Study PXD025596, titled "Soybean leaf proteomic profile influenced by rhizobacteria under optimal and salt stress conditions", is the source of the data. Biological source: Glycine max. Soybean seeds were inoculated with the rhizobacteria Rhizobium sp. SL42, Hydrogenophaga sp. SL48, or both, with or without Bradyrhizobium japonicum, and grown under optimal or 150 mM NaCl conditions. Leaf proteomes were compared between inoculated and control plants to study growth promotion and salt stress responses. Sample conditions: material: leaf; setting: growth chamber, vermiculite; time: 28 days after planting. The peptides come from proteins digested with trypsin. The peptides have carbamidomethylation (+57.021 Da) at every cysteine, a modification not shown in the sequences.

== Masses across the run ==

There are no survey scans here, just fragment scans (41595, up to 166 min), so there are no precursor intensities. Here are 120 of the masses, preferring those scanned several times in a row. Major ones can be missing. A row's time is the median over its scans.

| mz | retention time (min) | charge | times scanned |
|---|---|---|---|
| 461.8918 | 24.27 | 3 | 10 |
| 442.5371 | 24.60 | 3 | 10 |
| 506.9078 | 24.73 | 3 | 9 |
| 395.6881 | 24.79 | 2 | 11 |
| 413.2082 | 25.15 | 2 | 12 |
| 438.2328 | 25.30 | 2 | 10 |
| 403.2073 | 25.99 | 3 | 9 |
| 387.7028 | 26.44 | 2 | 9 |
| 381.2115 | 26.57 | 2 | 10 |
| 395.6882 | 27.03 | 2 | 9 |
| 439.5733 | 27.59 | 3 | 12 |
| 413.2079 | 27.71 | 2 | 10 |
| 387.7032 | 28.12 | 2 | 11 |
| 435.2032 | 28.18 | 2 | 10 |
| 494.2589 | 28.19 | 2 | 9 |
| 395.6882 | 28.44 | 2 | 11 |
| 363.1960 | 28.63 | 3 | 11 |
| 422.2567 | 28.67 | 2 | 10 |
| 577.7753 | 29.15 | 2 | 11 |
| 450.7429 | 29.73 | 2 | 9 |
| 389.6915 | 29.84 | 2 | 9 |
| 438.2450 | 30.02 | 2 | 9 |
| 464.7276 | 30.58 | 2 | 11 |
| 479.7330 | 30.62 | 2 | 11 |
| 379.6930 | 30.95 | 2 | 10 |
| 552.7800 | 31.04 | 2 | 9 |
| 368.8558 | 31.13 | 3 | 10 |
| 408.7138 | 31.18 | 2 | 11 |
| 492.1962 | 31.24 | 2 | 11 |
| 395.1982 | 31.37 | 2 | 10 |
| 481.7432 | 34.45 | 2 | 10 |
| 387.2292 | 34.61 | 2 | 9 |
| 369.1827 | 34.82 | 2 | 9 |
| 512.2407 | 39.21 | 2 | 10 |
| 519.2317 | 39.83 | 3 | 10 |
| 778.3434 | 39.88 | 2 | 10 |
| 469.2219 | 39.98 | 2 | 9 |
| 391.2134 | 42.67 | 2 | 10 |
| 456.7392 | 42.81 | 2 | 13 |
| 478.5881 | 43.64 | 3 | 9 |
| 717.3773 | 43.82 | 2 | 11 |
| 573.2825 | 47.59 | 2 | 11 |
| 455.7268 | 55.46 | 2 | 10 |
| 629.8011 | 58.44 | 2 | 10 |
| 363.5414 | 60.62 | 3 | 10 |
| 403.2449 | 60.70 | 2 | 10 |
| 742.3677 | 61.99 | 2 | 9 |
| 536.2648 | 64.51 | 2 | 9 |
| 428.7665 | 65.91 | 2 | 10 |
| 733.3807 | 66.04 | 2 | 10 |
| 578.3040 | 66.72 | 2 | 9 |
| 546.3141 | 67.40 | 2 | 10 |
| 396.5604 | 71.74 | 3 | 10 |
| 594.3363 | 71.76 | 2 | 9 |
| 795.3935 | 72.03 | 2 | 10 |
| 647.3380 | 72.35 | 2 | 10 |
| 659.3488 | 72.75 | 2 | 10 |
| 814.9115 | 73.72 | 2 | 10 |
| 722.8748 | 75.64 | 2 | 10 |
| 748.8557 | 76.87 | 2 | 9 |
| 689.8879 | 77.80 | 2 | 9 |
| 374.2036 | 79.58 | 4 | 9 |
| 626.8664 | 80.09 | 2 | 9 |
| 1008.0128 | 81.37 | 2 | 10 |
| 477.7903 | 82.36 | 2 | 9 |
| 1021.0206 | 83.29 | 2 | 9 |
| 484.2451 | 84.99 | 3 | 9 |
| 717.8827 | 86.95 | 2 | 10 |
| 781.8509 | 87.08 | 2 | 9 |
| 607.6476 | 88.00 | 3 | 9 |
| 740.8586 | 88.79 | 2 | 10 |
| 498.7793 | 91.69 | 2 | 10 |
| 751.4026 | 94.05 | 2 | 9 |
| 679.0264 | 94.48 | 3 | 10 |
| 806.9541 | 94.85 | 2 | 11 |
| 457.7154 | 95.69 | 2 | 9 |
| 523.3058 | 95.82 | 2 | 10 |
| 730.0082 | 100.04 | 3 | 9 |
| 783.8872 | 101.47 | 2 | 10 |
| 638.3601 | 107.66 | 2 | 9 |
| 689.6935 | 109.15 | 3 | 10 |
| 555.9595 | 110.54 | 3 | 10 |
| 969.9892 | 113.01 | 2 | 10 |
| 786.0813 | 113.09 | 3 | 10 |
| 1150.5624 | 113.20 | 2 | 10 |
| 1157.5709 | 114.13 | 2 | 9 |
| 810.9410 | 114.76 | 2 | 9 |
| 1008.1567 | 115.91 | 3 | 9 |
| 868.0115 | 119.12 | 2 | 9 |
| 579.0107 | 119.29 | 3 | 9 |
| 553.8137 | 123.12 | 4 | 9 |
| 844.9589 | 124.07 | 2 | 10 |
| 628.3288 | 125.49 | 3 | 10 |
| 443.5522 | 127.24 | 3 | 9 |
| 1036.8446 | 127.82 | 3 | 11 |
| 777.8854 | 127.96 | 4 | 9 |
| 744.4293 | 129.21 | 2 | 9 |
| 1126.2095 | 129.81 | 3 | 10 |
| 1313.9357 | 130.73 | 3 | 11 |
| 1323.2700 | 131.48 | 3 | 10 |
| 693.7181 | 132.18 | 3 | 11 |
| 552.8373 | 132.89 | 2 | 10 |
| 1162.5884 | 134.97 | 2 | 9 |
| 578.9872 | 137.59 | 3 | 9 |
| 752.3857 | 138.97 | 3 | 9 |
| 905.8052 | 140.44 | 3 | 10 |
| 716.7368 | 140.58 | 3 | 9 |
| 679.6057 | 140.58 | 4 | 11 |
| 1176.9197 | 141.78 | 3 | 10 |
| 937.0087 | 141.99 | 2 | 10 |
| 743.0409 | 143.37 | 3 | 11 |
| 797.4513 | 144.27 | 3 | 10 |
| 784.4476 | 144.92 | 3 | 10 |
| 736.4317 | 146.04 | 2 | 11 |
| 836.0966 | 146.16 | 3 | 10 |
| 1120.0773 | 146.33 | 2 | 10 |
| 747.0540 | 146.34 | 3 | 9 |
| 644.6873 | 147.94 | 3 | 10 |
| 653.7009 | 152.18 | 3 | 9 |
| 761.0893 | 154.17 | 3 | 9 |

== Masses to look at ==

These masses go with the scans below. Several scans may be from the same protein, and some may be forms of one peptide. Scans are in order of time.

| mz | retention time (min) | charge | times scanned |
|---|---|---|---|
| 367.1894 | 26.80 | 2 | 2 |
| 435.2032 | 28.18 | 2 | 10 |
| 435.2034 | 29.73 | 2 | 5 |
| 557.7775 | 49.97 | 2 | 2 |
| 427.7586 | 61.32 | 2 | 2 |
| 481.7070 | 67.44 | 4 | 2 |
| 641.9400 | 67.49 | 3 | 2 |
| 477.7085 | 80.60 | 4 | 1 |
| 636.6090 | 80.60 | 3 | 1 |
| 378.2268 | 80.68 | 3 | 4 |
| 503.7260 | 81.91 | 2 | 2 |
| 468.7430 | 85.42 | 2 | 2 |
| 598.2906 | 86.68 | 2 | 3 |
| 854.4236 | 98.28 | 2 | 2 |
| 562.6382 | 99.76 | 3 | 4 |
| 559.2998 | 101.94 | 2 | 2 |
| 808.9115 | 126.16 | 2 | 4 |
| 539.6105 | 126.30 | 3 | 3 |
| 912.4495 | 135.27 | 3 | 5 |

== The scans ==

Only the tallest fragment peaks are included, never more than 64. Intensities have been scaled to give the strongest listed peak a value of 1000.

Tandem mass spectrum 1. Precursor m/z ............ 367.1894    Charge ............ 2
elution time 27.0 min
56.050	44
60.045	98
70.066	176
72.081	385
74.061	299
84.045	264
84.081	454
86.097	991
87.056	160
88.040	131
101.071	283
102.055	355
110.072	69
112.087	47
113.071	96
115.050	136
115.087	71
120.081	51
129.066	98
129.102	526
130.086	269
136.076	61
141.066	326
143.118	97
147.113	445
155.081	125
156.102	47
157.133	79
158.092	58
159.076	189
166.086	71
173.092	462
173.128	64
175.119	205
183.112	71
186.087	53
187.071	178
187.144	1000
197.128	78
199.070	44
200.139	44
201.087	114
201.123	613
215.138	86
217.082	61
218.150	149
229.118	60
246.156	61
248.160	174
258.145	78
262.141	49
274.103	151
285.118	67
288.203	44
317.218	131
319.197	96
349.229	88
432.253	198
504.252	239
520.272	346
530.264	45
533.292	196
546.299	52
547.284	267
Explained peaks: none
Possible identities: no confident match

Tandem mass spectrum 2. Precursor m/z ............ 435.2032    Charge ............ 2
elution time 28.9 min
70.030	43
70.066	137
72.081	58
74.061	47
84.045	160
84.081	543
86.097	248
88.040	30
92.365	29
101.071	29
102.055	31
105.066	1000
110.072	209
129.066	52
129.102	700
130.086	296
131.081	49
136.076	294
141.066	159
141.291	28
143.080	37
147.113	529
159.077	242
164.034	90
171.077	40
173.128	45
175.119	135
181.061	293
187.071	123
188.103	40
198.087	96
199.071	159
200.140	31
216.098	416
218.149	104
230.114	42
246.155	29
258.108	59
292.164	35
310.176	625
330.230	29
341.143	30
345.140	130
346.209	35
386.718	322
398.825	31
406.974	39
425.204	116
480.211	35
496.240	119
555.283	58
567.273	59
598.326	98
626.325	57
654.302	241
Explained peaks: 147.113 is y1+ +K, 310.176 is y2+ +Y, 425.204 is y3+ +D, 496.240 is y4+ +A, 567.273 is y5+ +A, 654.302 is y6+ +S, 216.098 is b2+ +SQ, 129.102 is y1-H2O+, 130.086 is y1-NH3+, 292.164 is y2-H2O+, 198.087 is b2-H2O+, 199.071 is b2-NH3+, 188.103 is a2+, 230.114 is int(SAA), 258.108 is int(AAD), 345.140 is int(SAAD), 84.045 is Q-NH3 immonium, 84.081 is K-NH3 immonium, 88.040 is D immonium, 101.071 is Q immonium, 136.076 is Y immonium
Possible identities:
#1 SQSAADYK, very high, 99%
Source protein: Beta-glucosidase (GLYMA_08G150400, A0A368UJ31)

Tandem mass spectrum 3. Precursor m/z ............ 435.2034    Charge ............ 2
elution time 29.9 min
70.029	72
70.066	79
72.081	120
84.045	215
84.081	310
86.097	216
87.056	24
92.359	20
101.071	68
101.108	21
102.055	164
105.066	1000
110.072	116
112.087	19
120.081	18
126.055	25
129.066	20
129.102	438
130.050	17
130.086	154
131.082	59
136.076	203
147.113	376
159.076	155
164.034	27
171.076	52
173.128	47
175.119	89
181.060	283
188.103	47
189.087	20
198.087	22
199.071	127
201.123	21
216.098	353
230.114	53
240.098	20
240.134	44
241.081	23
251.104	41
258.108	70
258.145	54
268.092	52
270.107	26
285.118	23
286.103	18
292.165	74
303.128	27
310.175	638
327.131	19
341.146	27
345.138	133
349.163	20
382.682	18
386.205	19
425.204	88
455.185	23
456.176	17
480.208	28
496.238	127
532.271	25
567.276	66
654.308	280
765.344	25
The same precursor as scan 2. Recurring here: that scan's b2+, y1+, y2+, y3+, y4+, y5+ and y6+.
Explained peaks: 147.113 is y1+ +K, 310.175 is y2+ +Y, 425.204 is y3+ +D, 496.238 is y4+ +A, 567.276 is y5+ +A, 654.308 is y6+ +S, 216.098 is b2+ +SQ, 303.128 is b3+ +S, 129.102 is y1-H2O+, 130.086 is y1-NH3+, 292.165 is y2-H2O+, 765.344 is y7-NH3+, 382.682 is y7-H2O++, 198.087 is b2-H2O+, 199.071 is b2-NH3+, 285.118 is b3-H2O+, 286.103 is b3-NH3+, 188.103 is a2+, 230.114 is int(SAA), 258.108 is int(AAD), 345.138 is int(SAAD), 84.045 is Q-NH3 immonium, 84.081 is K-NH3 immonium, 101.071 is Q immonium, 101.108 is K immonium, 136.076 is Y immonium
Possible identities:
#1 SQSAADYK, very high, 99%
Source protein: Beta-glucosidase (GLYMA_08G150400, A0A368UJ31)

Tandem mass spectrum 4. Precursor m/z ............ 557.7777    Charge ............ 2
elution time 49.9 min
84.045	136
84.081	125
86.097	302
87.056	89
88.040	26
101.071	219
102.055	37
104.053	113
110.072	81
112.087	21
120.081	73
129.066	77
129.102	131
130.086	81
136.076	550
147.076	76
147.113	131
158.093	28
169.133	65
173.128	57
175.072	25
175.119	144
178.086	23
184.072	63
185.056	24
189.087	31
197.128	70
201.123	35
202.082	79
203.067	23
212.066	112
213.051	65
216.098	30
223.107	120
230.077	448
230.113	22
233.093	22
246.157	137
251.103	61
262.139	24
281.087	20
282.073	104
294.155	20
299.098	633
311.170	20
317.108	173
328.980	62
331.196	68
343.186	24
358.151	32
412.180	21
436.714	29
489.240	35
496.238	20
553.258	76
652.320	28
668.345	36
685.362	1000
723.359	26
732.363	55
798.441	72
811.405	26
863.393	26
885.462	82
Explained peaks: 175.119 is y1+ +R, 246.157 is y2+ +A, 489.240 is y4+ +NE, 685.362 is y6+ +PV, 343.186 is y6++, 798.441 is y7+ +I, 885.462 is y8+ +S, 230.077 is b2+ +ND, 317.108 is b3+ +S, 158.093 is y1-NH3+, 668.345 is y6-NH3+, 212.066 is b2-H2O+, 213.051 is b2-NH3+, 299.098 is b3-H2O+, 412.180 is b4-H2O+, 87.056 is a1+, 202.082 is a2+, 169.133 is int(PV-CO), 173.128 is int(SI-CO), 175.072 is int(DS-CO), 185.056 is int(DS-H2O), 197.128 is int(PV), 201.123 is int(SI), 203.067 is int(DS), 311.170 is int(PVN), 84.045 is E-H2O immonium, 86.097 is L/I immonium, 88.040 is D immonium, 102.055 is E immonium, 112.087 is R-NH3 immonium
Possible identities:
#1 NDSIPVNEAR, very high, 99%
Source protein: Beta-glucosidase (GLYMA_08G150400, A0A368UJ31)

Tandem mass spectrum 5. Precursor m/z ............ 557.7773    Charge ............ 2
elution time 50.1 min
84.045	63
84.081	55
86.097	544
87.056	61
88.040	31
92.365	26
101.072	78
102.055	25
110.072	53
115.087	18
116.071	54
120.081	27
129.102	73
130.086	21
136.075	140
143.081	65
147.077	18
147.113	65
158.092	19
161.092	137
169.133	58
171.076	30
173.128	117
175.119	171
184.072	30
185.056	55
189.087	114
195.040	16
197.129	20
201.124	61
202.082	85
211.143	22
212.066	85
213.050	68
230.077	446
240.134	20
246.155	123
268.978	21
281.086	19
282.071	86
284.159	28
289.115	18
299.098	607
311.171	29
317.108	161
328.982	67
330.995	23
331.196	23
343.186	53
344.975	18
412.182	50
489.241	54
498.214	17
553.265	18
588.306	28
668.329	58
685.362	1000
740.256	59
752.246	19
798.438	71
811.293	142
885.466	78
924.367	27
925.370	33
Same precursor as scan 4 and at about the same time. The peaks in common include that scan's b3+, y1+, y2+, y4+, y6+, y6++, y7+ and y8+.
Explained peaks: 175.119 is y1+ +R, 246.155 is y2+ +A, 489.241 is y4+ +NE, 588.306 is y5+ +V, 685.362 is y6+ +P, 343.186 is y6++, 798.438 is y7+ +I, 885.466 is y8+ +S, 230.077 is b2+ +ND, 317.108 is b3+ +S, 158.092 is y1-NH3+, 668.329 is y6-NH3+, 212.066 is b2-H2O+, 213.050 is b2-NH3+, 299.098 is b3-H2O+, 412.182 is b4-H2O+, 87.056 is a1+, 202.082 is a2+, 289.115 is a3+, 169.133 is int(PV-CO), 173.128 is int(SI-CO), 197.129 is int(PV), 201.124 is int(SI), 211.143 is int(IP), 311.171 is int(PVN), 84.045 is E-H2O immonium, 86.097 is L/I immonium, 88.040 is D immonium, 102.055 is E immonium
Possible identities:
#1 NDSIPVNEAR, very high, 99%
Source protein: Beta-glucosidase (GLYMA_08G150400, A0A368UJ31)

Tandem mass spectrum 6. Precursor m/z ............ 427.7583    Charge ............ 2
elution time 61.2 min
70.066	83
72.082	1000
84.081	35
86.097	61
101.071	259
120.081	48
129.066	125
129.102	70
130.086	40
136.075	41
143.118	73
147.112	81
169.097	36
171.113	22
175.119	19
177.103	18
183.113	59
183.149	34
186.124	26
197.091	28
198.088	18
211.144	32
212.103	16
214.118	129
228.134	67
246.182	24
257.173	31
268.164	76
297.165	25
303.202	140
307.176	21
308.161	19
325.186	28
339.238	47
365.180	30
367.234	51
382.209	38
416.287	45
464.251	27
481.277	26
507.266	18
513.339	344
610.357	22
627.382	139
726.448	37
Explained peaks: 147.112 is y1+ +K, 246.182 is y2+ +V, 303.202 is y3+ +G, 416.287 is y4+ +L, 513.339 is y5+ +P, 257.173 is y5++, 627.382 is y6+ +N, 726.448 is y7+ +V, 129.066 is b2+ +GA, 228.134 is b3+ +V, 129.102 is y1-H2O+, 130.086 is y1-NH3+, 610.357 is y6-NH3+, 101.071 is a2+, 143.118 is int(AV-CO), 171.113 is int(AV), 183.149 is int(PL-CO), 186.124 is int(VN-CO), 211.144 is int(PL), 212.103 is int(NP), 214.118 is int(VN), 268.164 is int(PLG), 325.186 is int(NPL), 367.234 is int(PLGV), 382.209 is int(AVNP), 70.066 is P immonium, 72.082 is V immonium, 84.081 is K-NH3 immonium, 86.097 is L/I immonium
Possible identities:
#1 GAVNPLGVK, very high, 99%
Source protein: Beta-glucosidase (GLYMA_08G150400, A0A368UJ31)

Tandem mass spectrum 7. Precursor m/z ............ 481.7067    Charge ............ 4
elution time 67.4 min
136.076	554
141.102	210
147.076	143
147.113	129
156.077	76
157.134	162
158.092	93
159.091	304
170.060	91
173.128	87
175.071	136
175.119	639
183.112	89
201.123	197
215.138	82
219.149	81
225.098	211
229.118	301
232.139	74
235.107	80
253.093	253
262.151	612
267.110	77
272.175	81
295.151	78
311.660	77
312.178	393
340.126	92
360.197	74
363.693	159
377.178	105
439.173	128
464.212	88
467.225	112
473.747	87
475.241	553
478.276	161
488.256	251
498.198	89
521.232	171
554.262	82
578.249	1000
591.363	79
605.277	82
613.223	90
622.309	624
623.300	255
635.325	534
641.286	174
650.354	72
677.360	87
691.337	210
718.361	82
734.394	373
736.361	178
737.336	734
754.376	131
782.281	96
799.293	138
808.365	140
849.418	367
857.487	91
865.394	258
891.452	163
Explained peaks: 175.119 is y1+ +R, 312.178 is y2+ +H, 475.241 is y3+ +Y, 622.309 is y4+ +F, 311.660 is y4++, 737.336 is y5+ +D, 808.365 is y6+ +A, 865.394 is y7+ +G, 158.092 is y1-NH3+, 295.151 is y2-NH3+, 605.277 is y4-NH3+, 272.175 is a2+, 340.126 is int(DHS), 439.173 is int(WDH), 136.076 is Y immonium, 159.091 is W immonium
Possible identities:
#1 IWDHSTGDM(ox)GADFYHR, high, 90%
Source protein: Beta-glucosidase (GLYMA_08G150400, A0A368UJ31)

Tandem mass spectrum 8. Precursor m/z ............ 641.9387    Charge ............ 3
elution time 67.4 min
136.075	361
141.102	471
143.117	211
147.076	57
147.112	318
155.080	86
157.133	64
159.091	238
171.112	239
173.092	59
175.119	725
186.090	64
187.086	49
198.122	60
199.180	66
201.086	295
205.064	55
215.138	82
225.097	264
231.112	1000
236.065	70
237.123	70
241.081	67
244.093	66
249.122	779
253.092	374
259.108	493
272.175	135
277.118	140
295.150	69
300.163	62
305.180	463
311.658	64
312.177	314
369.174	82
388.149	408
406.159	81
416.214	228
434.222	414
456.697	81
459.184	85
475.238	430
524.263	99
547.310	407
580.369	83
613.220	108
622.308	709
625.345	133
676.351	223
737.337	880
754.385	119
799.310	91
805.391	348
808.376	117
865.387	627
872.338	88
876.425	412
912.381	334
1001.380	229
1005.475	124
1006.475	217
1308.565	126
The same neutral mass as scan 7, in a different charge state and at about the same time. Recurring here: that scan's y1+, y2+, y3+, y4+, y4++, y5+, y6+ and y7+.
Explained peaks: 175.119 is y1+ +R, 312.177 is y2+ +H, 475.238 is y3+ +Y, 622.308 is y4+ +F, 311.658 is y4++, 737.337 is y5+ +D, 369.174 is y5++, 808.376 is y6+ +A, 865.387 is y7+ +G, 912.381 is b8+, 456.697 is b8++, 295.150 is y2-NH3+, 1308.565 is y12-CH4SO+, 272.175 is a2+, 244.093 is int(GAD), 136.075 is Y immonium, 159.091 is W immonium
Possible identities:
#1 IWDHSTGDM(ox)GADFYHR, very high, 99%
Source protein: Beta-glucosidase (GLYMA_08G150400, A0A368UJ31)
Probable second peptide in the scan: EFEAEEIEGTK/2 at m/z 641.29, with 147.112 is y1+, 277.118 is b2+, 305.180 is y3+, 406.159 is b3+, 434.222 is y4+, 547.310 is y5+, 676.351 is y6+, 805.391 is y7+, 876.425 is y8+, 1005.475 is y9+

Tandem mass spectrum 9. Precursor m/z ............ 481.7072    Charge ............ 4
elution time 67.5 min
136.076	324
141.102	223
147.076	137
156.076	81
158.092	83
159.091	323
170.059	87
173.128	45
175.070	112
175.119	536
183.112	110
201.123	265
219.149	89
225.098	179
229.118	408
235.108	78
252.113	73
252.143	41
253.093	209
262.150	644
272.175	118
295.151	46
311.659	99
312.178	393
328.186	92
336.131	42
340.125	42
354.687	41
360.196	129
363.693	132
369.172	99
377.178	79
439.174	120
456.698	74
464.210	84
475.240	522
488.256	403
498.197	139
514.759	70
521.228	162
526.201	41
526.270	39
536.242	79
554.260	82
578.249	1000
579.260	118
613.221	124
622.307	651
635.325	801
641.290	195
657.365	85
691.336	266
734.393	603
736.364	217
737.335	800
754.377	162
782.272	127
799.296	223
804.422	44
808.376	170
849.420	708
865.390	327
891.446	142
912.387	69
Same precursor as scan 7 and at about the same time. The peaks in common include scan 7's y1+, y2+, y3+, y4+, y4++, y5+, y6+ and y7+.
Explained peaks: 175.119 is y1+ +R, 312.178 is y2+ +H, 475.240 is y3+ +Y, 622.307 is y4+ +F, 311.659 is y4++, 737.335 is y5+ +D, 369.172 is y5++, 808.376 is y6+ +A, 865.390 is y7+ +G, 912.387 is b8+, 456.698 is b8++, 158.092 is y1-NH3+, 295.151 is y2-NH3+, 272.175 is a2+, 340.125 is int(DHS), 439.174 is int(WDH), 136.076 is Y immonium, 159.091 is W immonium
Possible identities:
#1 IWDHSTGDM(ox)GADFYHR, very high, 99%
Source protein: Beta-glucosidase (GLYMA_08G150400, A0A368UJ31)

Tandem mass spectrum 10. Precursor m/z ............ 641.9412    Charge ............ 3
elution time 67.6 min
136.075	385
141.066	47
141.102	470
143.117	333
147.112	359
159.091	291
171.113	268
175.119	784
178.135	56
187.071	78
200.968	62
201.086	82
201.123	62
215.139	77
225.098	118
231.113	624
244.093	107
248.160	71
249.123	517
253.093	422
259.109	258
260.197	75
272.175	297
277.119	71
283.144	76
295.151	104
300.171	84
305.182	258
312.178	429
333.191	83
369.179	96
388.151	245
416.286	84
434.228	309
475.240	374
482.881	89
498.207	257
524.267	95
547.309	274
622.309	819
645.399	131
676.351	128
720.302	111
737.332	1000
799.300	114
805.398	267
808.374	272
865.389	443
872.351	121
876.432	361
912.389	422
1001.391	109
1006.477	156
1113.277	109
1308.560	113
Same neutral mass as scan 9, at another charge and at about the same time. Shared peaks include scan 9's y1+, y2+, y3+, y4+, y5+, y5++, y6+ and y7+.
Explained peaks: 175.119 is y1+ +R, 312.178 is y2+ +H, 475.240 is y3+ +Y, 622.309 is y4+ +F, 737.332 is y5+ +D, 369.179 is y5++, 808.374 is y6+ +A, 865.389 is y7+ +G, 300.171 is b2+ +IW, 912.389 is b8+, 295.151 is y2-NH3+, 720.302 is y5-NH3+, 498.207 is y8-NH3++, 1308.560 is y12-CH4SO+, 272.175 is a2+, 187.071 is int(AD), 225.098 is int(HS), 244.093 is int(GAD), 253.093 is int(DH), 136.075 is Y immonium, 159.091 is W immonium
Possible identities:
#1 IWDHSTGDM(ox)GADFYHR, very high, 99%
Source protein: Beta-glucosidase (GLYMA_08G150400, A0A368UJ31)
Probable second peptide in the scan: EFEAEEIEGTK/2 at m/z 641.29, with 147.112 is y1+, 248.160 is y2+, 277.119 is b2+, 305.182 is y3+, 547.309 is y5+, 676.351 is y6+, 805.398 is y7+, 876.432 is y8+

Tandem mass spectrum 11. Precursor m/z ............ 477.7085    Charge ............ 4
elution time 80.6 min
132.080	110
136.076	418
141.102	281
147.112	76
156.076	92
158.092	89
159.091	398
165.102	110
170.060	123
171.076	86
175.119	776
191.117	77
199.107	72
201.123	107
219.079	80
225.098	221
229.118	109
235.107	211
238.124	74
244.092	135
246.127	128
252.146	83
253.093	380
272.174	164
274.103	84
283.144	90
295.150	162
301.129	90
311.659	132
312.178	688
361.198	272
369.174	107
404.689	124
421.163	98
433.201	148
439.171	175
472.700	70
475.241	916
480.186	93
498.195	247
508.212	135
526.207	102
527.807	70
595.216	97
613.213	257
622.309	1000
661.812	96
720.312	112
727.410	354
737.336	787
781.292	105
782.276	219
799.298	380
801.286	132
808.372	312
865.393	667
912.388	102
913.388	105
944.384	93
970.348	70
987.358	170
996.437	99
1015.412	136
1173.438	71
Compared with scan 8, the neutral mass is about 15.99 Da lighter. Shared peaks include that scan's y2+, y3+, y4+, y4++, y5+, y5++, y6+ and y7+.
Explained peaks: 175.119 is y1+ +R, 312.178 is y2+ +H, 475.241 is y3+ +Y, 238.124 is y3++, 622.309 is y4+ +F, 311.659 is y4++, 737.336 is y5+ +D, 369.174 is y5++, 808.372 is y6+ +A, 404.689 is y6++, 865.393 is y7+ +G, 433.201 is y7++, 996.437 is y8+ +M, 912.388 is b8+, 158.092 is y1-NH3+, 295.150 is y2-NH3+, 720.312 is y5-NH3+, 272.174 is a2+, 225.098 is int(HS), 244.092 is int(GAD), 253.093 is int(DH), 274.103 is int(TGD), 301.129 is int(YH), 439.171 is int(WDH), 526.207 is int(WDHS), 136.076 is Y immonium, 159.091 is W immonium, 913.388 is b8+ isotope
Possible identities:
#1 IWDHSTGDMGADFYHR, very high, 99%
Source protein: Beta-glucosidase (GLYMA_08G150400, A0A368UJ31)

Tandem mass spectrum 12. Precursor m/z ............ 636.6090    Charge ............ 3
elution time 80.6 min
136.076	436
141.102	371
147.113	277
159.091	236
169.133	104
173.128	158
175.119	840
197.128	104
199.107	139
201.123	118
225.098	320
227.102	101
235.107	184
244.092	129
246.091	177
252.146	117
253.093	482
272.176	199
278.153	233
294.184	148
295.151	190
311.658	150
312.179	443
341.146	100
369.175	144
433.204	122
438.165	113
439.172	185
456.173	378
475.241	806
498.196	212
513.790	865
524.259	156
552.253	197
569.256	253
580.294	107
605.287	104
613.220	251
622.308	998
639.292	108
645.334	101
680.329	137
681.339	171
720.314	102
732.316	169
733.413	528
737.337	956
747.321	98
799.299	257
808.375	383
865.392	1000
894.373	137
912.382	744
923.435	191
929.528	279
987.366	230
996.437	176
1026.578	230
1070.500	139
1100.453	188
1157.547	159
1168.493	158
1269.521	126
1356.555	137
The same neutral mass as scan 11, in a different charge state and at about the same time. Shared peaks include that scan's y4+, y4++, y5+, y5++, y6+, y7+, y7++ and y8+.
Explained peaks: 175.119 is y1+ +R, 312.179 is y2+ +H, 475.241 is y3+ +Y, 622.308 is y4+ +F, 311.658 is y4++, 737.337 is y5+ +D, 369.175 is y5++, 808.375 is y6+ +A, 865.392 is y7+ +G, 433.204 is y7++, 996.437 is y8+ +M, 1168.493 is y10+ +GD, 1269.521 is y11+ +T, 1356.555 is y12+ +S, 747.321 is y13++ +H, 552.253 is b4+, 639.292 is b5+ +S, 912.382 is b8+ +TGD, 1100.453 is b10+ +MG, 295.151 is y2-NH3+, 605.287 is y4-NH3+, 720.314 is y5-NH3+, 894.373 is b8-H2O+, 272.176 is a2+, 524.259 is a4+, 225.098 is int(HS), 244.092 is int(GAD), 253.093 is int(DH), 439.172 is int(WDH), 136.076 is Y immonium, 159.091 is W immonium
Possible identities:
#1 IWDHSTGDMGADFYHR, very high, 99%
Source protein: Beta-glucosidase (GLYMA_08G150400, A0A368UJ31)

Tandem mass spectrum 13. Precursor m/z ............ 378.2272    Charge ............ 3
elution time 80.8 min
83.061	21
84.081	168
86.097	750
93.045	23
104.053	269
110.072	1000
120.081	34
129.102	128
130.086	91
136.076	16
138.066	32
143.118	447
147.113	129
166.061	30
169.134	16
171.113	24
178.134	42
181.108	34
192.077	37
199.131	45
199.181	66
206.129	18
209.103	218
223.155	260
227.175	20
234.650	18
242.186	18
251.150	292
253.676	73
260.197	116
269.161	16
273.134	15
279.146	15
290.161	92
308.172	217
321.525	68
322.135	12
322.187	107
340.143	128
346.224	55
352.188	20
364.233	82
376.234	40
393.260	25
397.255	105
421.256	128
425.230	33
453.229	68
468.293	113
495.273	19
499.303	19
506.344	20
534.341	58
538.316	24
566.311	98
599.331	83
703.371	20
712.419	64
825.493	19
Explained peaks: 147.113 is y1+ +K, 260.197 is y2+ +I, 397.255 is y3+ +H, 199.131 is y3++, 468.293 is y4+ +A, 234.650 is y4++, 599.331 is y5+ +M, 712.419 is y6+ +L, 825.493 is y7+ +L, 321.525 is y8+++ +H, 171.113 is b2+ +GI, 308.172 is b3+ +H, 421.256 is b4+ +L, 534.341 is b5+ +L, 129.102 is y1-H2O+, 130.086 is y1-NH3+, 242.186 is y2-H2O+, 290.161 is b3-H2O+, 143.118 is a2+, 393.260 is a4+, 506.344 is a5+, 181.108 is int(AH-CO), 199.181 is int(LL-CO), 209.103 is int(AH), 223.155 is int(IH-CO), 227.175 is int(LL), 251.150 is int(IH), 322.187 is int(AHI), 340.143 is int(MAH), 364.233 is int(IHL), 453.229 is int(LMAH), 495.273 is int(HLLM), 84.081 is K-NH3 immonium, 86.097 is L/I immonium, 104.053 is M immonium, 110.072 is H immonium
Possible identities:
#1 GIHLLMAHIK, very high, 99%
Source protein: Beta-glucosidase (GLYMA_08G150400, A0A368UJ31)

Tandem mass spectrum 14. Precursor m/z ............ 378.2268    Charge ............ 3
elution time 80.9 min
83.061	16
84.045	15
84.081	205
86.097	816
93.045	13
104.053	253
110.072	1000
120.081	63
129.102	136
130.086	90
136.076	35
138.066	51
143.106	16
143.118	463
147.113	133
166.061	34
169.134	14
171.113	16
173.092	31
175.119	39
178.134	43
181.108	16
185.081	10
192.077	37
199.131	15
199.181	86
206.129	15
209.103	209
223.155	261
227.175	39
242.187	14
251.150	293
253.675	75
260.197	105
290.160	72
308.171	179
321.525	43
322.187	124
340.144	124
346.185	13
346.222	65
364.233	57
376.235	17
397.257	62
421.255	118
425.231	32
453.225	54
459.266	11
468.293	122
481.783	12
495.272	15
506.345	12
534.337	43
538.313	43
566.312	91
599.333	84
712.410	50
The same precursor as scan 13 and at about the same time. Recurring here: that scan's y1+, y2+, y3+, y3++, y4+, y5+, y6+ and y8+++.
Explained peaks: 147.113 is y1+ +K, 260.197 is y2+ +I, 397.257 is y3+ +H, 199.131 is y3++, 468.293 is y4+ +A, 599.333 is y5+ +M, 712.410 is y6+ +L, 481.783 is y8++ +HL, 321.525 is y8+++, 171.113 is b2+ +GI, 308.171 is b3+ +H, 421.255 is b4+ +L, 534.337 is b5+ +L, 129.102 is y1-H2O+, 130.086 is y1-NH3+, 242.187 is y2-H2O+, 290.160 is b3-H2O+, 143.118 is a2+, 506.345 is a5+, 181.108 is int(AH-CO), 199.181 is int(LL-CO), 209.103 is int(AH), 223.155 is int(IH-CO), 227.175 is int(LL), 251.150 is int(IH), 322.187 is int(AHI), 340.144 is int(MAH), 364.233 is int(IHL), 453.225 is int(LMAH), 495.272 is int(HLLM), 84.081 is K-NH3 immonium, 86.097 is L/I immonium, 104.053 is M immonium, 110.072 is H immonium
Possible identities:
#1 GIHLLMAHIK, very high, 99%
Source protein: Beta-glucosidase (GLYMA_08G150400, A0A368UJ31)

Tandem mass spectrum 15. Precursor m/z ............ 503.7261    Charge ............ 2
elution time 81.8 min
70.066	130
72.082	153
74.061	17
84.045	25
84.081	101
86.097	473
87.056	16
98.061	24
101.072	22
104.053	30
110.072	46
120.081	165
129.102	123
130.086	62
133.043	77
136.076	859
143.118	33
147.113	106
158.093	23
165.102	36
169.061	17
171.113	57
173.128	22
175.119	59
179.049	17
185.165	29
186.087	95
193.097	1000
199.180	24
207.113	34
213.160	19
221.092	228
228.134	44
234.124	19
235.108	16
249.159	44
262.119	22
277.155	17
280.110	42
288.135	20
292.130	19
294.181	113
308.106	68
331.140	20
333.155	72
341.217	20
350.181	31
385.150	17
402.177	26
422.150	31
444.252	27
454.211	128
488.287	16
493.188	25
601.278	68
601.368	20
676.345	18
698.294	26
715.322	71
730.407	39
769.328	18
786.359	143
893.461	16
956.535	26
Explained peaks: 147.113 is y1+ +K, 294.181 is y2+ +F, 454.211 is y3+ +C, 601.278 is y4+ +F, 715.322 is y5+ +N, 786.359 is y6+ +A, 221.092 is b2+ +GY, 292.130 is b3+ +A, 129.102 is y1-H2O+, 130.086 is y1-NH3+, 277.155 is y2-NH3+, 698.294 is y5-NH3+, 769.328 is y6-NH3+, 193.097 is a2+, 158.093 is int(AN-CO), 186.087 is int(AN), 207.113 is int(YA-CO), 234.124 is int(NF-CO), 235.108 is int(YA), 262.119 is int(NF), 280.110 is int(FC-CO), 308.106 is int(FC), 333.155 is int(ANF), 422.150 is int(NFC), 493.188 is int(ANFC), 84.081 is K-NH3 immonium, 87.056 is N immonium, 120.081 is F immonium, 133.043 is C(cam) immonium, 136.076 is Y immonium
Possible identities:
#1 GYANFCFK, very high, 99%
Source protein: Beta-glucosidase (GLYMA_08G150400, A0A368UJ31)

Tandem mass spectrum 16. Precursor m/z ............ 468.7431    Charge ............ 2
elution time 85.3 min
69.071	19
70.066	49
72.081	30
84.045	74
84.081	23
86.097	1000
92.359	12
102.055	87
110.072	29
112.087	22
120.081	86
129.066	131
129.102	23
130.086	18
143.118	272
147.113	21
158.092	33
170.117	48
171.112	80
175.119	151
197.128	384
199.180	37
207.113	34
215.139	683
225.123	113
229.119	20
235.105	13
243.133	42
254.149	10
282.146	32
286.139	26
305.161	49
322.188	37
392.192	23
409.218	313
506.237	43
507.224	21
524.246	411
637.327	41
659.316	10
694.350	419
Explained peaks: 175.119 is y1+ +R, 322.188 is y2+ +F, 409.218 is y3+ +S, 524.246 is y4+ +D, 637.327 is y5+ +L, 694.350 is y6+ +G, 243.133 is b2+ +EI, 158.092 is y1-NH3+, 305.161 is y2-NH3+, 392.192 is y3-NH3+, 506.237 is y4-H2O+, 507.224 is y4-NH3+, 225.123 is b2-H2O+, 282.146 is b3-H2O+, 102.055 is a1+, 215.139 is a2+, 143.118 is int(IG-CO), 171.112 is int(IG), 207.113 is int(SF-CO), 229.119 is int(LD), 235.105 is int(SF), 286.139 is int(GLD), 84.045 is E-H2O immonium, 86.097 is L/I immonium, 112.087 is R-NH3 immonium, 120.081 is F immonium
Possible identities:
#1 EIGLDSFR, very high, 99%
Source protein: Beta-glucosidase (GLYMA_08G150400, A0A368UJ31)

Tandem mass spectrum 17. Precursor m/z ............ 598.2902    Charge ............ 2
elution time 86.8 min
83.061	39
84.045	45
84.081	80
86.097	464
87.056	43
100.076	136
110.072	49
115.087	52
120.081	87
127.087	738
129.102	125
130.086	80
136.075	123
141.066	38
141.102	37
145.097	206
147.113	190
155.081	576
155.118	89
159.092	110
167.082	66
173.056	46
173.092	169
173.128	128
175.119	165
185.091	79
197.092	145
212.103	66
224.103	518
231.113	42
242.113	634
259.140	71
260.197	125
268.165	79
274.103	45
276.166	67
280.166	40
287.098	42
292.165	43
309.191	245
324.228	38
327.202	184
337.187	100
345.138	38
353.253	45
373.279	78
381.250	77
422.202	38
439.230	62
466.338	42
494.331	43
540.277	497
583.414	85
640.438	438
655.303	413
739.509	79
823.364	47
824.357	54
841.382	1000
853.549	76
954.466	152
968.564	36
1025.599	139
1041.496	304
Explained peaks: 175.119 is y1+ +R, 276.166 is y2+ +T, 439.230 is y3+ +Y, 540.277 is y4+ +T, 655.303 is y5+ +D, 841.382 is y6+ +W, 954.466 is y7+ +I, 1041.496 is y8+ +S, 155.081 is b2+ +GP, 242.113 is b3+ +S, 259.140 is y2-NH3+, 422.202 is y3-NH3+, 823.364 is y6-H2O+, 824.357 is y6-NH3+, 224.103 is b3-H2O+, 337.187 is b4-H2O+, 127.087 is a2+, 167.082 is int(PS-H2O), 185.091 is int(PS), 86.097 is L/I immonium, 136.075 is Y immonium, 159.092 is W immonium
Possible identities:
#1 GPSIWDTYTR, very high, 99%
Source protein: Beta-glucosidase (GLYMA_08G150400, A0A368UJ31)

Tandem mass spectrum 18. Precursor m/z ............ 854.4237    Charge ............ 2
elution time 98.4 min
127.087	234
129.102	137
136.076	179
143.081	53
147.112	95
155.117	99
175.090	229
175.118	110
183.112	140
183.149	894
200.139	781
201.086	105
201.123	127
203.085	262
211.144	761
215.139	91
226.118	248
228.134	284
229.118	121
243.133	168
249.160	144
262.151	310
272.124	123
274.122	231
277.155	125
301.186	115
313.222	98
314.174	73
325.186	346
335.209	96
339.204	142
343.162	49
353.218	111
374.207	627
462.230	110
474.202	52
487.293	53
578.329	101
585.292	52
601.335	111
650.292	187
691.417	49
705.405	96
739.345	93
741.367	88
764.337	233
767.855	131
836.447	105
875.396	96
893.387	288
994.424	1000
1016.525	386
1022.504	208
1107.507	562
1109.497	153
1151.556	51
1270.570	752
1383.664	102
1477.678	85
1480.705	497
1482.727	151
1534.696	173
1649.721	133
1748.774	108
Explained peaks: 175.118 is y1+ +R, 262.151 is y2+ +S, 462.230 is y4+ +AE, 650.292 is y6+ +GM, 764.337 is y7+ +N, 994.424 is y9+ +TE, 1107.507 is y10+ +I, 1270.570 is y11+ +Y, 1383.664 is y12+ +I, 1480.705 is y13+ +P, 228.134 is b2+ +NL, 325.186 is b3+ +P, 601.335 is b5+ +IY, 200.139 is a2+, 183.149 is int(LP-CO), 201.086 is int(AE), 211.144 is int(LP), 215.139 is int(IT), 249.160 is int(IY-CO), 277.155 is int(IY), 374.207 is int(PIY), 487.293 is int(LPIY), 136.076 is Y immonium
Possible identities:
#1 NLPIYITENGMAESR, very high, 99%
Source protein: Beta-glucosidase (GLYMA_08G150400, A0A368UJ31)
Probable second peptide in the scan: AMAAEIEVVDGPNDEGEMFTRPGK/3 at m/z 855.06, with 147.112 is y1+, 203.085 is b2+, 274.122 is b3+, 301.186 is y3+, 474.202 is b5+, 705.405 is y6+, 836.447 is y7+, 1022.504 is y9+, 1151.556 is y10+, 1477.678 is y13+, 1534.696 is y14+, 1649.721 is y15+

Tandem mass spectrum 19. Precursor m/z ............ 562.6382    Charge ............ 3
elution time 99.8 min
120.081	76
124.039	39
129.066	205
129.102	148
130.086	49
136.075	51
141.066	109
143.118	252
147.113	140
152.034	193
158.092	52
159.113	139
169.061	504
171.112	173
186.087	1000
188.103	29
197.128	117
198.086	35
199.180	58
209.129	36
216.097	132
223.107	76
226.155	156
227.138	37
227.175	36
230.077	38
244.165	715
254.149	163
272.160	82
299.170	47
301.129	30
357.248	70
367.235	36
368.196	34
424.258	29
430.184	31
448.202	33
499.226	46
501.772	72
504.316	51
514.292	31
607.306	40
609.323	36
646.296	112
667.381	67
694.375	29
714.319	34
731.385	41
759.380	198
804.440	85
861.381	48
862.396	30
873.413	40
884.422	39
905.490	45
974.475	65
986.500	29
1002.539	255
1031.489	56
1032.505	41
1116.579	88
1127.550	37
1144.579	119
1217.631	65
Explained peaks: 147.113 is y1+ +K, 244.165 is y2+ +P, 357.248 is y3+ +L, 504.316 is y4+ +F, 667.381 is y5+ +Y, 804.440 is y6+ +H, 905.490 is y7+ +T, 1002.539 is y8+ +P, 501.772 is y8++, 1116.579 is y9+ +N, 1217.631 is y10+ +T, 609.323 is y10++, 694.375 is y12++ +GI, 186.087 is b2+ +GQ, 299.170 is b3+ +I, 129.102 is y1-H2O+, 130.086 is y1-NH3+, 226.155 is y2-H2O+, 227.138 is y2-NH3+, 169.061 is b2-NH3+, 158.092 is a2+, 143.118 is int(IG-CO), 171.112 is int(IG), 188.103 is int(TN-CO), 198.086 is int(TN-H2O), 216.097 is int(TN), 254.149 is int(GIT-H2O), 272.160 is int(GIT), 301.129 is int(HY), 499.226 is int(PTHY), 646.296 is int(PTHYF), 759.380 is int(PTHYFL), 120.081 is F immonium, 136.075 is Y immonium
Possible identities:
#1 GQIGITNPTHYFLPK, very high, 99%
Source protein: Beta-glucosidase (GLYMA_08G150400, A0A368UJ31)

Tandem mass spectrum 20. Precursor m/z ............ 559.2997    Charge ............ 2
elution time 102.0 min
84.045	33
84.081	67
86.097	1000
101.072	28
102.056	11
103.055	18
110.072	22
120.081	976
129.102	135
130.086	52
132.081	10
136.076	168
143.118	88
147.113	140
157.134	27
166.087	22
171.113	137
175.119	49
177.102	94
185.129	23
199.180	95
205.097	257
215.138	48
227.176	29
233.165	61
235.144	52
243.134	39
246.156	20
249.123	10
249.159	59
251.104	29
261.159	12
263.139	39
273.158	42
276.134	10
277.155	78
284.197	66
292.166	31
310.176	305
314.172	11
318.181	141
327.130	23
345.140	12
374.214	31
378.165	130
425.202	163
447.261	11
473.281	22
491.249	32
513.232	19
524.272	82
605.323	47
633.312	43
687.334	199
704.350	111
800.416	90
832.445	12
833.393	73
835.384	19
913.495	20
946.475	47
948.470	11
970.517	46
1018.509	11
Explained peaks: 147.113 is y1+ +K, 310.176 is y2+ +Y, 425.202 is y3+ +D, 524.272 is y4+ +V, 687.334 is y5+ +Y, 800.416 is y6+ +I, 913.495 is y7+ +L, 970.517 is y8+ +G, 205.097 is b2+ +FG, 318.181 is b3+ +L, 129.102 is y1-H2O+, 130.086 is y1-NH3+, 292.166 is y2-H2O+, 177.102 is a2+, 199.180 is int(LI-CO), 227.176 is int(LI), 235.144 is int(YV-CO), 249.159 is int(IY-CO), 263.139 is int(YV), 277.155 is int(IY), 378.165 is int(YVD), 447.261 is int(GLIY), 491.249 is int(IYVD), 84.081 is K-NH3 immonium, 86.097 is L/I immonium, 120.081 is F immonium, 136.076 is Y immonium
Possible identities:
#1 FGLIYVDYK, high, 95%
#2 FGIIYVDYK, very low, 5%
Source protein: Beta-glucosidase (GLYMA_08G150400, A0A368UJ31)
Probable second peptide in the scan: VALEACVQAR/2 at m/z 558.79, with 171.113 is b2+, 175.119 is y1+, 246.156 is y2+, 284.197 is b3+, 374.214 is y3+, 473.281 is y4+, 633.312 is y5+, 704.350 is y6+, 833.393 is y7+, 946.475 is y8+

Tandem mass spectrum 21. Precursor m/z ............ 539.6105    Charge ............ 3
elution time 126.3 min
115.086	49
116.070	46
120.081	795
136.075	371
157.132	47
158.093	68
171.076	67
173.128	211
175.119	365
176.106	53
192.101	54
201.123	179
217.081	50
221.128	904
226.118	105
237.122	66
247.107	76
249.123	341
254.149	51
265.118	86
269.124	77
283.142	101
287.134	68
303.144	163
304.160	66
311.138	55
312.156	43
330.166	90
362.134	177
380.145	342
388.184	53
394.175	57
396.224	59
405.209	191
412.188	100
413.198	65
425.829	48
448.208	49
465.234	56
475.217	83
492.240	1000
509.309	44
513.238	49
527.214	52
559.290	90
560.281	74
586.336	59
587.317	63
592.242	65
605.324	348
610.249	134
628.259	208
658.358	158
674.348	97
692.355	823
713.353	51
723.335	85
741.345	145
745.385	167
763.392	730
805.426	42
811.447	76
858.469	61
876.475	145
Explained peaks: 175.119 is y1+ +R, 304.160 is y2+ +E, 405.209 is y3+ +T, 492.240 is y4+ +S, 605.324 is y5+ +L, 692.355 is y6+ +S, 763.392 is y7+ +A, 876.475 is y8+ +L, 249.123 is b2+ +TF, 412.188 is b3+ +Y, 513.238 is b4+ +T, 628.259 is b5+ +D, 741.345 is b6+ +I, 158.093 is y1-NH3+, 287.134 is y2-NH3+, 388.184 is y3-NH3+, 475.217 is y4-NH3+, 587.317 is y5-H2O+, 674.348 is y6-H2O+, 745.385 is y7-H2O+, 858.469 is y8-H2O+, 394.175 is b3-H2O+, 610.249 is b5-H2O+, 723.335 is b6-H2O+, 221.128 is a2+, 713.353 is a6+, 173.128 is int(SL-CO), 201.123 is int(SL), 217.081 is int(TD), 237.122 is int(YT-CO), 247.107 is int(YT-H2O), 265.118 is int(YT), 283.142 is int(FY-CO), 311.138 is int(FY), 312.156 is int(TDI-H2O), 330.166 is int(TDI), 362.134 is int(YTD-H2O), 380.145 is int(YTD), 527.214 is int(FYTD), 120.081 is F immonium, 136.075 is Y immonium
Possible identities:
#1 TFYTDILASLSTER, very high, 99%
Source protein: a variant or close relative of Beta-glucosidase (GLYMA_08G150400, A0A368UJ31)

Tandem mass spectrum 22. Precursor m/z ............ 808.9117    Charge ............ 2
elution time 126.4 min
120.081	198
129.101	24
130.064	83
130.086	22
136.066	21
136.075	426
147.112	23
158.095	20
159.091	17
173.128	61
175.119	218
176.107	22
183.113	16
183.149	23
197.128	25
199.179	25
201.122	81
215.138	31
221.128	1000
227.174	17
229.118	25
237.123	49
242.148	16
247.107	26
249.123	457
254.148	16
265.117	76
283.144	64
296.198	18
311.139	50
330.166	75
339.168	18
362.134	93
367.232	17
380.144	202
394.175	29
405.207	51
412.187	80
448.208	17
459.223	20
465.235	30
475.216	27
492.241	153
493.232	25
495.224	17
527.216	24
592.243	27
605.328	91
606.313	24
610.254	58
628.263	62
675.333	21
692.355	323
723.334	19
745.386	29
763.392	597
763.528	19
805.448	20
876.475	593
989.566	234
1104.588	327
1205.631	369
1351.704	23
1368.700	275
The same neutral mass as scan 21, in a different charge state and at about the same time. Recurring here: scan 21's b5+, y1+, y3+, y4+, y5+, y6+, y7+ and y8+.
Explained peaks: 175.119 is y1+ +R, 405.207 is y3+ +TE, 492.241 is y4+ +S, 605.328 is y5+ +L, 692.355 is y6+ +S, 763.392 is y7+ +A, 876.475 is y8+ +L, 989.566 is y9+ +I, 1104.588 is y10+ +D, 1205.631 is y11+ +T, 1368.700 is y12+ +Y, 249.123 is b2+ +TF, 412.187 is b3+ +Y, 628.263 is b5+ +TD, 158.095 is y1-NH3+, 475.216 is y4-NH3+, 675.333 is y6-NH3+, 745.386 is y7-H2O+, 394.175 is b3-H2O+, 495.224 is b4-H2O+, 610.254 is b5-H2O+, 723.334 is b6-H2O+, 221.128 is a2+, 173.128 is int(SL-CO), 183.113 is int(SL-H2O), 199.179 is int(IL-CO), 201.122 is int(SL), 227.174 is int(IL), 229.118 is int(DI), 237.123 is int(YT-CO), 247.107 is int(YT-H2O), 265.117 is int(YT), 283.144 is int(FY-CO), 311.139 is int(FY), 330.166 is int(TDI), 362.134 is int(YTD-H2O), 380.144 is int(YTD), 493.232 is int(YTDI), 527.216 is int(FYTD), 120.081 is F immonium, 136.075 is Y immonium
Possible identities:
#1 TFYTDILASLSTER, very high, 99%
Source protein: a variant or close relative of Beta-glucosidase (GLYMA_08G150400, A0A368UJ31)

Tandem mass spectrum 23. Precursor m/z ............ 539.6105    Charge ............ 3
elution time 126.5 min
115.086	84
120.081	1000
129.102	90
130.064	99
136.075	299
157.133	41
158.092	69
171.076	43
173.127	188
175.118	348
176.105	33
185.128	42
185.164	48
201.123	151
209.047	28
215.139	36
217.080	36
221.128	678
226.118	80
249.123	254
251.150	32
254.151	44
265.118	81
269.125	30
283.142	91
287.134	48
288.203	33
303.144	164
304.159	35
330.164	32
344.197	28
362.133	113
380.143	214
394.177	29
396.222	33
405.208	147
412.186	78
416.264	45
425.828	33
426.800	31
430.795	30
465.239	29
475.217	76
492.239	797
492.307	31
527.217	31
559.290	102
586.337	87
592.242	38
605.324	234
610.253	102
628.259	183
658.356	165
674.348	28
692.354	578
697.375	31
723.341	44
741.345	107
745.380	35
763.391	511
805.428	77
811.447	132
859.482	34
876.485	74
Same precursor as scan 21 and at about the same time. Shared peaks include that scan's b6+, y1+, y2+, y3+, y4+, y5+, y6+ and y7+.
Explained peaks: 175.118 is y1+ +R, 304.159 is y2+ +E, 405.208 is y3+ +T, 492.239 is y4+ +S, 605.324 is y5+ +L, 692.354 is y6+ +S, 763.391 is y7+ +A, 249.123 is b2+ +TF, 412.186 is b3+ +Y, 628.259 is b5+ +TD, 741.345 is b6+ +I, 158.092 is y1-NH3+, 287.134 is y2-NH3+, 475.217 is y4-NH3+, 674.348 is y6-H2O+, 745.380 is y7-H2O+, 394.177 is b3-H2O+, 610.253 is b5-H2O+, 221.128 is a2+, 157.133 is int(LA-CO), 173.127 is int(SL-CO), 185.128 is int(LA), 201.123 is int(SL), 217.080 is int(TD), 265.118 is int(YT), 330.164 is int(TDI), 362.133 is int(YTD-H2O), 380.143 is int(YTD), 120.081 is F immonium, 136.075 is Y immonium
Possible identities:
#1 TFYTDILASLSTER, very high, 99%
Source protein: a variant or close relative of Beta-glucosidase (GLYMA_08G150400, A0A368UJ31)

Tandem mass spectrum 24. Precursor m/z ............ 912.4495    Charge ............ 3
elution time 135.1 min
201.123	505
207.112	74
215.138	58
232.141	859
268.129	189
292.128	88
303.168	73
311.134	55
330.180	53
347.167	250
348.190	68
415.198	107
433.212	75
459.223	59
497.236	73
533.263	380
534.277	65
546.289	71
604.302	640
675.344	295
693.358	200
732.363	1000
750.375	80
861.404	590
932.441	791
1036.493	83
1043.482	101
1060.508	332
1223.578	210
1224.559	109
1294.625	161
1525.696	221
Explained peaks: 232.141 is y2+ +GR, 347.167 is y3+ +D, 533.263 is y5+ +SV, 604.302 is y6+ +A, 675.344 is y7+ +A, 732.363 is y8+ +G, 861.404 is y9+ +E, 932.441 is y10+ +A, 1060.508 is y11+ +Q, 1223.578 is y12+ +Y, 1294.625 is y13+ +A, 1525.696 is y16+ +GSS, 201.123 is b2+ +SL, 348.190 is b3+ +F, 1043.482 is y11-NH3+, 330.180 is b3-H2O+, 292.128 is int(YQ), 546.289 is int(PSTFL), 693.358 is int(PSTFLF)
Possible identities:
#1 SLFPSTFLFGIGSSAYQAEGAASVDGR, very high, 99%
Source protein: Beta-glucosidase (GLYMA_08G150400, A0A368UJ31)

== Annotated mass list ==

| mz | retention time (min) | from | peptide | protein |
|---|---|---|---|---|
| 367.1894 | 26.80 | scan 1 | unknown | - |
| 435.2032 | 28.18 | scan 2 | SQSAADYK | Beta-glucosidase (A0A368UJ31) |
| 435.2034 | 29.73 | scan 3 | SQSAADYK | Beta-glucosidase (A0A368UJ31) |
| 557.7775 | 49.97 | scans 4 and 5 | NDSIPVNEAR | Beta-glucosidase (A0A368UJ31) |
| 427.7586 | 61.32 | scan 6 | GAVNPLGVK | Beta-glucosidase (A0A368UJ31) |
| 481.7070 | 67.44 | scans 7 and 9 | IWDHSTGDM(ox)GADFYHR | Beta-glucosidase (A0A368UJ31) |
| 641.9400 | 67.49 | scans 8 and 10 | IWDHSTGDM(ox)GADFYHR | Beta-glucosidase (A0A368UJ31) |
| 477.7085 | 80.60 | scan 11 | IWDHSTGDMGADFYHR | Beta-glucosidase (A0A368UJ31) |
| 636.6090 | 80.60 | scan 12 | IWDHSTGDMGADFYHR | Beta-glucosidase (A0A368UJ31) |
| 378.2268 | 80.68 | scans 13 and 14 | GIHLLMAHIK | Beta-glucosidase (A0A368UJ31) |
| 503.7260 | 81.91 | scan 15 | GYANFCFK | Beta-glucosidase (A0A368UJ31) |
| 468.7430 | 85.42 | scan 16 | EIGLDSFR | Beta-glucosidase (A0A368UJ31) |
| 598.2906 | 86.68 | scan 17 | GPSIWDTYTR | Beta-glucosidase (A0A368UJ31) |
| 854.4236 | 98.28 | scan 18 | NLPIYITENGMAESR | Beta-glucosidase (A0A368UJ31) |
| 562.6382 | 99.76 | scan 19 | GQIGITNPTHYFLPK | Beta-glucosidase (A0A368UJ31) |
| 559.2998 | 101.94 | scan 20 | FGLIYVDYK | Beta-glucosidase (A0A368UJ31) |
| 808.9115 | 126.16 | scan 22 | TFYTDILASLSTER | a variant or close relative of Beta-glucosidase (A0A368UJ31) |
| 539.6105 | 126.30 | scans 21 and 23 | TFYTDILASLSTER | a variant or close relative of Beta-glucosidase (A0A368UJ31) |
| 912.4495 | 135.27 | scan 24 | SLFPSTFLFGIGSSAYQAEGAASVDGR | Beta-glucosidase (A0A368UJ31) |

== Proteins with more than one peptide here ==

- Scans 2, 3, 4, 5, 6, 7, 8, 9, 10, 11, 12, 13, 14, 15, 16, 17, 18, 19, 20, 21, 22, 23 and 24: 13 peptides of Beta-glucosidase (GLYMA_08G150400, A0A368UJ31) or of its close relatives.